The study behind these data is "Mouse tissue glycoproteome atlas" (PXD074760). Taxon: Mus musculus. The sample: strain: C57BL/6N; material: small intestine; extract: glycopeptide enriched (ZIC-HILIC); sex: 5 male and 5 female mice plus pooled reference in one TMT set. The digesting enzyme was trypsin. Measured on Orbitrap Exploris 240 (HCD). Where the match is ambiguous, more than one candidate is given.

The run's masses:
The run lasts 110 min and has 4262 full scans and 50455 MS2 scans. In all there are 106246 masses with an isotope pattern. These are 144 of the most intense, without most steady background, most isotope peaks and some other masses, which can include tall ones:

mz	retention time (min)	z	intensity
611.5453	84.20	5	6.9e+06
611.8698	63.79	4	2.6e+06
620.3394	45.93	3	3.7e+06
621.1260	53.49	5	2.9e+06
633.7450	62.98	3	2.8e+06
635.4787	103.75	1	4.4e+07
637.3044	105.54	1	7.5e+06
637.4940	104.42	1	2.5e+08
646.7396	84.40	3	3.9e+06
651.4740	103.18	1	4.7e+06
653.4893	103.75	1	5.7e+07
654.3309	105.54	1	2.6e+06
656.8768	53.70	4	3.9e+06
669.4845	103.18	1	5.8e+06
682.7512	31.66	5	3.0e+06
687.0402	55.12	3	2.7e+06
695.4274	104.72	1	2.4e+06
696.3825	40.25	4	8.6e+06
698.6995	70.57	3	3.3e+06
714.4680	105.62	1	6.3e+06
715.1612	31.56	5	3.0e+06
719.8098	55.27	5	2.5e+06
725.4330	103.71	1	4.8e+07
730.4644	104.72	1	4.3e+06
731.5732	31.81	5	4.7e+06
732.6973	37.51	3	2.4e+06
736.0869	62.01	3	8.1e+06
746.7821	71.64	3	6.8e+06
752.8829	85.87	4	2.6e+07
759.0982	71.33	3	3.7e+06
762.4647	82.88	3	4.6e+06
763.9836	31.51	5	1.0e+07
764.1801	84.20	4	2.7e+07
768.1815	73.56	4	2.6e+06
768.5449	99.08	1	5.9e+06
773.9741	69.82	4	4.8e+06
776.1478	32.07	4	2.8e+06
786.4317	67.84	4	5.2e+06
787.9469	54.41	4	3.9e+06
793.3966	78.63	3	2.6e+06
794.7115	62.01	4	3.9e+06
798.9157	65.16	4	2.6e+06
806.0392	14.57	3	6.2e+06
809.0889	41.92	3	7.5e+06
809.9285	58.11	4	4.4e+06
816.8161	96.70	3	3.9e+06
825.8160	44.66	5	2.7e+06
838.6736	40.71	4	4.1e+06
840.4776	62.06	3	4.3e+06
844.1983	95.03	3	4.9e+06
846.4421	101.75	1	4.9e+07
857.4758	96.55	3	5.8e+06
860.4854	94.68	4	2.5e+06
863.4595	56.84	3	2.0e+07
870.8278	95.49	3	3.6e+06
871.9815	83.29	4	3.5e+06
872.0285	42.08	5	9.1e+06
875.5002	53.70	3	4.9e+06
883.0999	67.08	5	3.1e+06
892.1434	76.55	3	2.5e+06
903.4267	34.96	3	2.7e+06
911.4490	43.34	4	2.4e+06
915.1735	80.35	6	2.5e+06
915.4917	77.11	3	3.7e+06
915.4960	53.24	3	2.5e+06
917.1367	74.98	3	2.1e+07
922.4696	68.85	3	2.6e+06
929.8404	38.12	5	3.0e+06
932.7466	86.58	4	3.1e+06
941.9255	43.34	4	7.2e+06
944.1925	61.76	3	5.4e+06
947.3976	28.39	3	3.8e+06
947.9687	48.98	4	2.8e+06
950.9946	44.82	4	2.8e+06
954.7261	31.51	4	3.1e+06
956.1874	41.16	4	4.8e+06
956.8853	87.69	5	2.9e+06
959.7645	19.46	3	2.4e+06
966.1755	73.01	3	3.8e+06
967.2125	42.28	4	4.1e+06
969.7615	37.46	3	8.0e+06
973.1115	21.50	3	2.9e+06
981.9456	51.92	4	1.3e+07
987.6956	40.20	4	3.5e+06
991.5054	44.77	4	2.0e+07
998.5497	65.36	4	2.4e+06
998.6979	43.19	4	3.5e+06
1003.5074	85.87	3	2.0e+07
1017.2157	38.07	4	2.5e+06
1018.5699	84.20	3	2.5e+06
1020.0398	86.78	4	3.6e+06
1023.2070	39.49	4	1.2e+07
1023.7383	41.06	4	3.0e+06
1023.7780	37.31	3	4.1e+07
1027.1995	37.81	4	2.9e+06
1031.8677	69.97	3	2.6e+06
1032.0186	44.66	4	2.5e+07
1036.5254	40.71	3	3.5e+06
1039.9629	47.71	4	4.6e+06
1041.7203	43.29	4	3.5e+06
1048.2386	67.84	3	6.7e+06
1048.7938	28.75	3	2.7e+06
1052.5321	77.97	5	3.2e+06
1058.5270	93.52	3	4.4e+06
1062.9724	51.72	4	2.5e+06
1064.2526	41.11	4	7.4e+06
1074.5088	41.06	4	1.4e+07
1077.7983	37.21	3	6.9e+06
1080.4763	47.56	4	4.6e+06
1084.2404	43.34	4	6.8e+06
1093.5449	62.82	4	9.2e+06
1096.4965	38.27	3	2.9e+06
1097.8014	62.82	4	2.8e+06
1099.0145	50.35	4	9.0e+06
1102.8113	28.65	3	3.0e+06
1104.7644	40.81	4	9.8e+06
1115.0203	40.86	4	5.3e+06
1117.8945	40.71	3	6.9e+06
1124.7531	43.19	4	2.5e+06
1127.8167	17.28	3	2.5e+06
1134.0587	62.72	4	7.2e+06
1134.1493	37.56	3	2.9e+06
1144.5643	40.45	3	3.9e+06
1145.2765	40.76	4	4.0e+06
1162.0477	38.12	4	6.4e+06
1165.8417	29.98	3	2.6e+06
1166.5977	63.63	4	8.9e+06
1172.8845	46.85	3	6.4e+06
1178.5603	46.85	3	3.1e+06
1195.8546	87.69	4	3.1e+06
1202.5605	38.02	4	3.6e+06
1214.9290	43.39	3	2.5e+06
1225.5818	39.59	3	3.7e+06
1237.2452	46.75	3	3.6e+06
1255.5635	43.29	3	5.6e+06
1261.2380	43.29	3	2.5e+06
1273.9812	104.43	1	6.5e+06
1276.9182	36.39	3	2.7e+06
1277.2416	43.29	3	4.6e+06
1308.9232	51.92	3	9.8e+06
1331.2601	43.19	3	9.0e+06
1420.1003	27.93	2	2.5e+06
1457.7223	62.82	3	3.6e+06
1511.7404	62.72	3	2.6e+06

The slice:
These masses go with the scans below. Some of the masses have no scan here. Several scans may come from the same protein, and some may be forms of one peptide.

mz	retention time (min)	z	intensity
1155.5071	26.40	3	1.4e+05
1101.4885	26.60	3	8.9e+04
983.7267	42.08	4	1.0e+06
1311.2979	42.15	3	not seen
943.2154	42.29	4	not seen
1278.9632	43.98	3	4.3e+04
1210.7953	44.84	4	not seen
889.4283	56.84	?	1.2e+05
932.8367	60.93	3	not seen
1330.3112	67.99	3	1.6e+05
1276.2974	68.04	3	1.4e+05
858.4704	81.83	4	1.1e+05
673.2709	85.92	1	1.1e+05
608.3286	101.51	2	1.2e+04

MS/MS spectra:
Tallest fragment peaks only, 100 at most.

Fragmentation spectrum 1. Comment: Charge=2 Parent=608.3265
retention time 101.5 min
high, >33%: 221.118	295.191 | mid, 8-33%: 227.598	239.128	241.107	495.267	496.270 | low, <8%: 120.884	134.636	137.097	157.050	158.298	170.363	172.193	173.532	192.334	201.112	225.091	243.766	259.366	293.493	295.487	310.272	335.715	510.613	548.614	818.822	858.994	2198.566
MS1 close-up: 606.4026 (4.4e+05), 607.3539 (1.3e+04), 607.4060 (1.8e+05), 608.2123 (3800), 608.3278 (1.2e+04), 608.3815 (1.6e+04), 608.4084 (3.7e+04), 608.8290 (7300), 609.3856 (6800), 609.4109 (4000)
Rank 1: no reliable match

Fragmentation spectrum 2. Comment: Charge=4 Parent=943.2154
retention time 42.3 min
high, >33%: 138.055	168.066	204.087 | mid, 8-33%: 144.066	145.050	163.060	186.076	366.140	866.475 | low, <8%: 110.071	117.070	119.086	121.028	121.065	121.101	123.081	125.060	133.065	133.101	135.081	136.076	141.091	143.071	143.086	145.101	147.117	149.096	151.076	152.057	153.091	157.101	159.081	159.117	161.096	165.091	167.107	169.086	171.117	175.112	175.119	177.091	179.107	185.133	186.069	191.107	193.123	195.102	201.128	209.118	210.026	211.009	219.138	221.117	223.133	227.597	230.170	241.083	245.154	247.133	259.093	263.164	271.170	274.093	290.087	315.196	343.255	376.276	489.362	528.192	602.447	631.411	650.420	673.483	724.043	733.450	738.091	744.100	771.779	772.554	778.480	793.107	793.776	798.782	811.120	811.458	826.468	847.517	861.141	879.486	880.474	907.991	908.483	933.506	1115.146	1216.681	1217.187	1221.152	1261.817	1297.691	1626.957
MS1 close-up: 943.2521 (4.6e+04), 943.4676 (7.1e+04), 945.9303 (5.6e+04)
Rank 1: (+229.16)-LHVAQPENDSHVALLK(+229.16) carrying about 1541 Da of N-glycan of unsettled composition, good
Peaks accounted for: HexNAc fragment oxonium 138.06 | HexNAc oxonium 204.09 | HexNAc-2H2O oxonium 168.07 | HexNAc-H2O oxonium 186.08 | HexHexNAc oxonium 366.14 | HexNAc fragment oxonium 144.07 | intact tag 230.17 | Y1^3+ 811.46 | Y1^2+ isotope 1217.19 | y4 673.48 | imm H 110.07 | y1 376.28 | Y1^2+ 1216.68 | b5 778.48 | y5 772.55 | Hex2HexNAc oxonium 528.19 | b1 343.26 | y3 602.45 | b4 650.42 | Y0^2+ 1115.15 | y2 489.36

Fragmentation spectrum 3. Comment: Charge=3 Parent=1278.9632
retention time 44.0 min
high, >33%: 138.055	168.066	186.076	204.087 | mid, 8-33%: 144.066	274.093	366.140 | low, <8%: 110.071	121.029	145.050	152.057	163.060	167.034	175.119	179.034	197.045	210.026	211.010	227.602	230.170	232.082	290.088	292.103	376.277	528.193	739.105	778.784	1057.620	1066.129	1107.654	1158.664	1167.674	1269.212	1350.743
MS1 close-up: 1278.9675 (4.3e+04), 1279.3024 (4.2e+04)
Rank 1: not identified

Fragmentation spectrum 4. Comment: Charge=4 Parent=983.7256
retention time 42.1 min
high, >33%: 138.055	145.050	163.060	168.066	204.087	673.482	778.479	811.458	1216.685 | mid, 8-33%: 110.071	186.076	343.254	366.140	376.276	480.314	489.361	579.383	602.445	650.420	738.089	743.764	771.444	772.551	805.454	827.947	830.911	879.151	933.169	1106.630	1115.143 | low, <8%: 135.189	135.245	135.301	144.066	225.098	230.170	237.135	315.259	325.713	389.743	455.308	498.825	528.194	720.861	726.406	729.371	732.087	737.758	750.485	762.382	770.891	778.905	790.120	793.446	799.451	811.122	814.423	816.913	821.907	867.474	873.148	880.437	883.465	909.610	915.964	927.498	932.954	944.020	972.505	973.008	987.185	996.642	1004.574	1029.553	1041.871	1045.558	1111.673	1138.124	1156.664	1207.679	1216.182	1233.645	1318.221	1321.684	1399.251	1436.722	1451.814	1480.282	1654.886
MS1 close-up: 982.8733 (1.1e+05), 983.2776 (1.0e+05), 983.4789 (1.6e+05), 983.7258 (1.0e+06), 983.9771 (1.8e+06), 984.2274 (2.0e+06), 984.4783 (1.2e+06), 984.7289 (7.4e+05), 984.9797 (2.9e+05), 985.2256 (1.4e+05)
Rank 1: (+229.16)-LHVAQPEN(+1702.58)DSHVALLK(+229.16), good
Peaks accounted for: HexNAc fragment oxonium 138.06 | HexNAc oxonium 204.09 | Y1^3+ 811.46 | Y1^2+ 1216.69 | y4 673.48 | HexNAc-2H2O oxonium 168.07 | b5 778.48 | HexNAc-H2O oxonium 186.08 | y5 772.55 | Y0^3+ 743.76 | y2 489.36 | Y0^2+ 1115.14 | y3 602.45 | y1 376.28 | Y2^3+ 879.15 | b3 579.38 | b4 650.42 | b2 480.31 | HexHexNAc oxonium 366.14 | imm H 110.07 | Y3^3+ 933.17 | b1 343.25 | intact tag 230.17 | HexNAc fragment oxonium 144.07 | y7 996.64 | y6 909.61 | y7^2+ 498.83 | Y2^2+ 1318.22 | b7 1004.57 | b5^2+ 389.74 | b11^2+ 729.37 | y6^2+ 455.31 | b12^2+ 778.91 | Y3^2+ 1399.25 | b11-17^2+ 720.86 | y11^2+ 726.41 | Hex2HexNAc oxonium 528.19 | b13^2+ 814.42 | a5 750.49 | y8 1111.67 | Y4^3+ 987.19 | b9 1233.65 | internal-SH 225.10 | a1 315.26 | y11 1451.81 | b4^2+ 325.71 | y15^2+ 944.02 | Y4^2+ 1480.28 | internal-HV 237.14

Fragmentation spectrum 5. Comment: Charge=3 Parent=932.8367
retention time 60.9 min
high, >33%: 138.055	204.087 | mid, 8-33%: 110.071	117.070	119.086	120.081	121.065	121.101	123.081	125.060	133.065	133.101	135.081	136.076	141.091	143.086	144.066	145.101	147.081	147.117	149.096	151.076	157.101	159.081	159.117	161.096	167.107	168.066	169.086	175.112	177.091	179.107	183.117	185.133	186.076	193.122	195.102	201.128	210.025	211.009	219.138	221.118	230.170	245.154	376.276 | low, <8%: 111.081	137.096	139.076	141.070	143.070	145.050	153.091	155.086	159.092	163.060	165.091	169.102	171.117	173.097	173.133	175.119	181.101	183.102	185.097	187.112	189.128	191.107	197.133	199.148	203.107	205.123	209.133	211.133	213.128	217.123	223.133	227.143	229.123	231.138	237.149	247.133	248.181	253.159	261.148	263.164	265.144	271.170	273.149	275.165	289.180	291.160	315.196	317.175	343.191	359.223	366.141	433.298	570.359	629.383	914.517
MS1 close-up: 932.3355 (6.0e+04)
Rank 1: (+229.16)-NTAIGIDLGTTYSC(+57.02)VGVFQHGK(+229.16), tentative
Peaks accounted for: imm H 110.07 | intact tag 230.17 | imm Y 136.08 | y1 376.28 | imm F 120.08 | b7 914.52 | y3 570.36 | b4 629.38 | y2 433.30

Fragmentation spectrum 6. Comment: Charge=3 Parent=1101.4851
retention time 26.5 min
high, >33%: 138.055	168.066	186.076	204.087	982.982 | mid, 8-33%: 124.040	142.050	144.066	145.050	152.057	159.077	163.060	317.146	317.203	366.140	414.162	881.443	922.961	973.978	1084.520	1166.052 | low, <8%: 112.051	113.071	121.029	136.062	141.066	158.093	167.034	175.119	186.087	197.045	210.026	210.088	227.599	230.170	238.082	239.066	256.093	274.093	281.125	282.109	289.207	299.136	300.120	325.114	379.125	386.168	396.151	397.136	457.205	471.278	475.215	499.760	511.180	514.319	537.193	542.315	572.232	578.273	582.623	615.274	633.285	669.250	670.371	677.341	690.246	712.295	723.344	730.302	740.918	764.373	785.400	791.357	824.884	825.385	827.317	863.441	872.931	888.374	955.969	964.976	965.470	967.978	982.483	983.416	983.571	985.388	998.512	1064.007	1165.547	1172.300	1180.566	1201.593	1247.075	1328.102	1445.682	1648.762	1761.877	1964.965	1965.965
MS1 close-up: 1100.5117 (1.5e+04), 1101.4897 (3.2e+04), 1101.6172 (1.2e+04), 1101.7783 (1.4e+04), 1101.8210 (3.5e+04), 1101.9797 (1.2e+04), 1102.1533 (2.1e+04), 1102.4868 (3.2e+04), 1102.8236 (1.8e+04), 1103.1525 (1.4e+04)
Rank 1: (+229.16)-SPGAQDNVSVSQGMR carrying about 1541 Da of N-glycan of unsettled composition, good
Peaks accounted for: HexNAc fragment oxonium 138.06 | HexNAc oxonium 204.09 | Y1^2+ 982.98 | HexNAc-2H2O oxonium 168.07 | HexNAc-H2O oxonium 186.08 | HexHexNAc oxonium 366.14 | b1 317.20 | HexNAc fragment oxonium 144.07 | Y2^2+ 1084.52 | Y3^2+ isotope 1166.05 | intact tag 230.17 | y7 764.37 | b6 785.40 | y5 578.27 | Y3^2+ 1165.55 | Y1 isotope 1965.97 | a1 289.21 | y6 677.34 | y1 175.12 | b4 542.32 | y14^2+ 723.34 | Y0 1761.88 | Y1 1964.97 | internal-QDNV 457.21 | y1-17 158.09 | b5 670.37 | b3 471.28 | internal-QG 186.09 | y14 1445.68 | y8 863.44 | y5-17^2+ 281.13 | b8 998.51 | a4 514.32

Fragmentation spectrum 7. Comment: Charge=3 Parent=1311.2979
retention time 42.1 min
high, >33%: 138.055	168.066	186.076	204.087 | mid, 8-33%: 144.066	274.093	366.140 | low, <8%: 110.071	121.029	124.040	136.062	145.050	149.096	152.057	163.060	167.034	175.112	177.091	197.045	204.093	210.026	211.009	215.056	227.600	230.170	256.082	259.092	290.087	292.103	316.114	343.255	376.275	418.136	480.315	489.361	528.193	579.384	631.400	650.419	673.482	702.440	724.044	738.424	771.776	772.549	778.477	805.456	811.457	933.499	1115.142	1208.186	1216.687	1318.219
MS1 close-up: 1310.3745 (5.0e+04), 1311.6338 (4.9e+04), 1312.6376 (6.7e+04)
Rank 1: (+229.16)-LHVAQPENDSHVALLK(+229.16) with an N-glycan of about 1703 Da, composition not settled, good
Peaks accounted for: HexNAc fragment oxonium 138.06 | HexNAc oxonium 204.09 | HexNAc-2H2O oxonium 168.07 | HexNAc-H2O oxonium 186.08 | HexNAc fragment oxonium 144.07 | HexHexNAc oxonium 366.14 | Y1^2+ 1216.69 | intact tag 230.17 | Y1^3+ 811.46 | y1 376.28 | y4 673.48 | b5 778.48 | imm H 110.07 | b3 579.38 | Y0^2+ 1115.14 | Y2^2+ 1318.22 | b4 650.42 | b2 480.32 | Hex2HexNAc oxonium 528.19 | b1 343.26 | y2 489.36 | y5 772.55

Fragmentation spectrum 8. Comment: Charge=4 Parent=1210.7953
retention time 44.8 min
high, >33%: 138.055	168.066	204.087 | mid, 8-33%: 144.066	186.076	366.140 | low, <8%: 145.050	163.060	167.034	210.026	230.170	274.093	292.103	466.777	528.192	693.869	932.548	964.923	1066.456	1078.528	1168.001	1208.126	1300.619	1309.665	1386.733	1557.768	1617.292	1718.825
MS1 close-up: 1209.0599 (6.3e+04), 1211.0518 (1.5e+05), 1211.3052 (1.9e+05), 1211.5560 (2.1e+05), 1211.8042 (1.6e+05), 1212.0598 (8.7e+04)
Rank 1: not identified

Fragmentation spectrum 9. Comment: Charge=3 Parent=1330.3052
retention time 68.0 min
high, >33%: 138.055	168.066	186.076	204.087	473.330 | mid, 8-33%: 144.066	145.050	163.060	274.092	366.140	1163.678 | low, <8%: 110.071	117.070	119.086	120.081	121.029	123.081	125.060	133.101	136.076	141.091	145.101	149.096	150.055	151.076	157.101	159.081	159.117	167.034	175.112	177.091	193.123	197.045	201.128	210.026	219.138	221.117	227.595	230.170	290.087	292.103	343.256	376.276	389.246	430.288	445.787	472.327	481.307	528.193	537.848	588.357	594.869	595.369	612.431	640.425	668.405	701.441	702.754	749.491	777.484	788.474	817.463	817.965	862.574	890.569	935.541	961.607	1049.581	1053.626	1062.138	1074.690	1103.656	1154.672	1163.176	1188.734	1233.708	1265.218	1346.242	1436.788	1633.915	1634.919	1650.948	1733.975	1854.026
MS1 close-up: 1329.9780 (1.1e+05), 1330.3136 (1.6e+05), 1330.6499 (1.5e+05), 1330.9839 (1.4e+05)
Rank 1: (+229.16)-LSPIHIALNFSLDPK(+229.16) with an N-glycan of about 1865 Da, composition not settled, taking the precursor as the M+1 isotope peak, good
Peaks accounted for: HexNAc fragment oxonium 138.06 | HexNAc oxonium 204.09 | y2 473.33 | HexNAc-2H2O oxonium 168.07 | HexNAc-H2O oxonium 186.08 | HexHexNAc oxonium 366.14 | HexNAc fragment oxonium 144.07 | Y1^2+ 1163.68 | b5 777.48 | Y0^2+ 1062.14 | b4 640.43 | b5^2+ 389.25 | b7^2+ 481.31 | imm H 110.07 | b6 890.57 | intact tag 230.17 | y5 788.47 | y3 588.36 | y1 376.28 | b7 961.61 | b2 430.29 | b6^2+ 445.79 | b13 1650.95 | y6 935.54 | b8 1074.69 | y4 701.44 | b13-17 isotope 1634.92 | b10^2+ 668.41 | b13-17 1633.92 | a4 612.43 | b8^2+ 537.85 | b9^2+ isotope 595.37 | b1 343.26 | b9 1188.73 | a6 862.57 | b13-17^2+ isotope 817.97 | y9 1233.71 | Hex2HexNAc oxonium 528.19 | y7 1049.58 | b9^2+ 594.87 | b13-17^2+ 817.46 | Y2^2+ 1265.22 | imm F 120.08 | Y3^2+ 1346.24 | a5 749.49

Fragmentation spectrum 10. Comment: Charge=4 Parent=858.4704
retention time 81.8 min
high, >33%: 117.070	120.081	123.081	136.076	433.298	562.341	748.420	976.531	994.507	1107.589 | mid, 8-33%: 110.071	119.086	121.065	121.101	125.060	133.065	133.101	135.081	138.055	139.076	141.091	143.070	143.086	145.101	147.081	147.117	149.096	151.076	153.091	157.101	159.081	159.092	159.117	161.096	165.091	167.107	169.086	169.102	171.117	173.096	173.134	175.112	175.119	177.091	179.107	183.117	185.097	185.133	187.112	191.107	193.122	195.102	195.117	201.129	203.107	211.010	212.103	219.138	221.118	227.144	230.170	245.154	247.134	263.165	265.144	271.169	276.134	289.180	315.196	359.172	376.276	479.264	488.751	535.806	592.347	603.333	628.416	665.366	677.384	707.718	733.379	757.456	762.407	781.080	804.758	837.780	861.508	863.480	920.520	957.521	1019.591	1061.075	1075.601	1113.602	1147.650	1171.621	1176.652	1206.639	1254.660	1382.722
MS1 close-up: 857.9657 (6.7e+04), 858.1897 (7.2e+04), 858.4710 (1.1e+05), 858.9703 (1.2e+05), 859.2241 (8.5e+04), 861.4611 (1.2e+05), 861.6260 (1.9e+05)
Rank 1: (+229.16)-TWSEK(+229.16)DLRELFEQYGAVYEINILR, good
Peaks accounted for: imm F 120.08 | imm Y 136.08 | y7 920.52 | intact tag 230.17 | b15^3+ 781.08 | b6^2+ 603.33 | y10 1147.65 | imm W 159.09 | y6 757.46 | y5 628.42 | b13^3+ 707.72 | b16^3+ 804.76 | b4 733.38 | y1 175.12 | y8 1019.59 | b16^2+ 1206.64 | b13^2+ 1061.08 | y18^2+ 1113.60 | b17^3+ 837.78

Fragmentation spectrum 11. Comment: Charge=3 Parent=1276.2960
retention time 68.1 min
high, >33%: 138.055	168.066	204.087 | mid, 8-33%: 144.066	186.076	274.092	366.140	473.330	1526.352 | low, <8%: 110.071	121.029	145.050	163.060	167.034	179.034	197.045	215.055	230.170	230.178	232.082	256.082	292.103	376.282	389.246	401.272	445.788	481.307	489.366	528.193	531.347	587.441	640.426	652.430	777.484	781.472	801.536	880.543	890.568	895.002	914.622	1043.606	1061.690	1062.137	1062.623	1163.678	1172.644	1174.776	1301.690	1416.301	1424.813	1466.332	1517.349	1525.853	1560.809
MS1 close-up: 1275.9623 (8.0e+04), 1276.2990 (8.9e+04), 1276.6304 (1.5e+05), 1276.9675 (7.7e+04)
Rank 1: (+229.16)-LSPIHIALNFSLDPK(+229.16) plus an N-glycan near 1703 Da; its composition is open, taking the precursor as the M+1 isotope peak, good
Peaks accounted for: HexNAc fragment oxonium 138.06 | HexNAc oxonium 204.09 | HexNAc-2H2O oxonium 168.07 | HexNAc-H2O oxonium 186.08 | HexHexNAc oxonium 366.14 | y2 473.33 | HexNAc fragment oxonium 144.07 | Y1^2+ 1163.68 | b5^2+ 389.25 | b5 777.48 | b4 640.43 | Y0^2+ 1062.14 | Hex2HexNAc oxonium 528.19 | imm H 110.07 | b6 890.57 | b7^2+ 481.31 | b6^2+ 445.79 | intact tag 230.17

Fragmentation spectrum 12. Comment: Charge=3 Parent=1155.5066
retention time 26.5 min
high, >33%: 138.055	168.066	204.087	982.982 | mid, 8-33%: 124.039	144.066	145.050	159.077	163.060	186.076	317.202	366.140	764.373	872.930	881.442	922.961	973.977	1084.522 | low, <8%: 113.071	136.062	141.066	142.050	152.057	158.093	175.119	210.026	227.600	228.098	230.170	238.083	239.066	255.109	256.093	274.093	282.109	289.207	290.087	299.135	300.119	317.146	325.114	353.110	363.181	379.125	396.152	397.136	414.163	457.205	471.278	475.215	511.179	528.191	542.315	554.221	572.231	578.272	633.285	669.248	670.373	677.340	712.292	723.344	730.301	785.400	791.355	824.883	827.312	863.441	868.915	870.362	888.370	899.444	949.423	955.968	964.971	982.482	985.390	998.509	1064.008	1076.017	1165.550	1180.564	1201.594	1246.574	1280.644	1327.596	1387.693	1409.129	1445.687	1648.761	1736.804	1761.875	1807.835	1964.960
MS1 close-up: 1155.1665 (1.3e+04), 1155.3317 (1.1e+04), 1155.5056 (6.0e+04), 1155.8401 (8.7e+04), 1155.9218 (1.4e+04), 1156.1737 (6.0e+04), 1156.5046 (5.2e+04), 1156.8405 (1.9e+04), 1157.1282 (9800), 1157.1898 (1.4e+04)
Rank 1: (+229.16)-SPGAQDNVSVSQGMR plus an N-glycan near 1703 Da; its composition is open, good
Peaks accounted for: Y1^2+ 982.98 | HexNAc oxonium 204.09 | HexNAc fragment oxonium 138.06 | HexNAc-2H2O oxonium 168.07 | HexNAc-H2O oxonium 186.08 | HexHexNAc oxonium 366.14 | Y2^2+ 1084.52 | b1 317.20 | HexNAc fragment oxonium 144.07 | y7 764.37 | Y3^2+ 1165.55 | b6 785.40 | intact tag 230.17 | y5 578.27 | y1 175.12 | Y1 1964.96 | Y4^2+ 1246.57 | a1 289.21 | b4 542.32 | y6 677.34 | internal-QDNV 457.21 | b5 670.37 | Y0 1761.88 | Hex2HexNAc oxonium 528.19 | b8 998.51 | y1-17 158.09 | Y5^2+ 1327.60 | y14^2+ 723.34 | b7 899.44 | b3 471.28 | y3 363.18 | y8 863.44 | y14 1445.69

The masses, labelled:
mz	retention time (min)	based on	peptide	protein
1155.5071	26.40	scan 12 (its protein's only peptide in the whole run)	(+229.16)-SPGAQDNVSVSQGMR with an N-glycan of about 1703 Da, composition not settled	Agmo (rests on one peptide)
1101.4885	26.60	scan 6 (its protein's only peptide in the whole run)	(+229.16)-SPGAQDNVSVSQGMR, glycosylated (about 1541 Da of glycan, composition uncertain)	Agmo (rests on one peptide)
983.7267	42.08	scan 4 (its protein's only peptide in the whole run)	(+229.16)-LHVAQPEN(+1702.58)DSHVALLK(+229.16)	Pgap1 (rests on one peptide)
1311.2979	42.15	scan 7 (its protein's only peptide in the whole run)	(+229.16)-LHVAQPENDSHVALLK(+229.16) plus an N-glycan near 1703 Da; its composition is open	Pgap1 (rests on one peptide)
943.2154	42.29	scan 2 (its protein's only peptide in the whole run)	(+229.16)-LHVAQPENDSHVALLK(+229.16) plus an N-glycan near 1541 Da; its composition is open	Pgap1 (rests on one peptide)
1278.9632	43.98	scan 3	unknown	-
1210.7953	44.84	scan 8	unknown	-
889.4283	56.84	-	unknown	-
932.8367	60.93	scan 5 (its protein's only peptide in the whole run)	(+229.16)-NTAIGIDLGTTYSC(+57.02)VGVFQHGK(+229.16) (uncertain)	Hspa1a (or a close relative), if the peptide is right (rests on one peptide)
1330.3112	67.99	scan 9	(+229.16)-LSPIHIALNFSLDPK(+229.16), glycosylated (about 1865 Da of glycan, composition uncertain), taking the precursor as the M+1 isotope peak	Itga5
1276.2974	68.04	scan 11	(+229.16)-LSPIHIALNFSLDPK(+229.16) carrying about 1703 Da of N-glycan of unsettled composition, taking the precursor as the M+1 isotope peak	Itga5
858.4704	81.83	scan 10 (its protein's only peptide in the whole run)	(+229.16)-TWSEK(+229.16)DLRELFEQYGAVYEINILR	Celf1 (rests on one peptide)
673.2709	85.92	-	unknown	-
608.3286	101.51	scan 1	unknown	-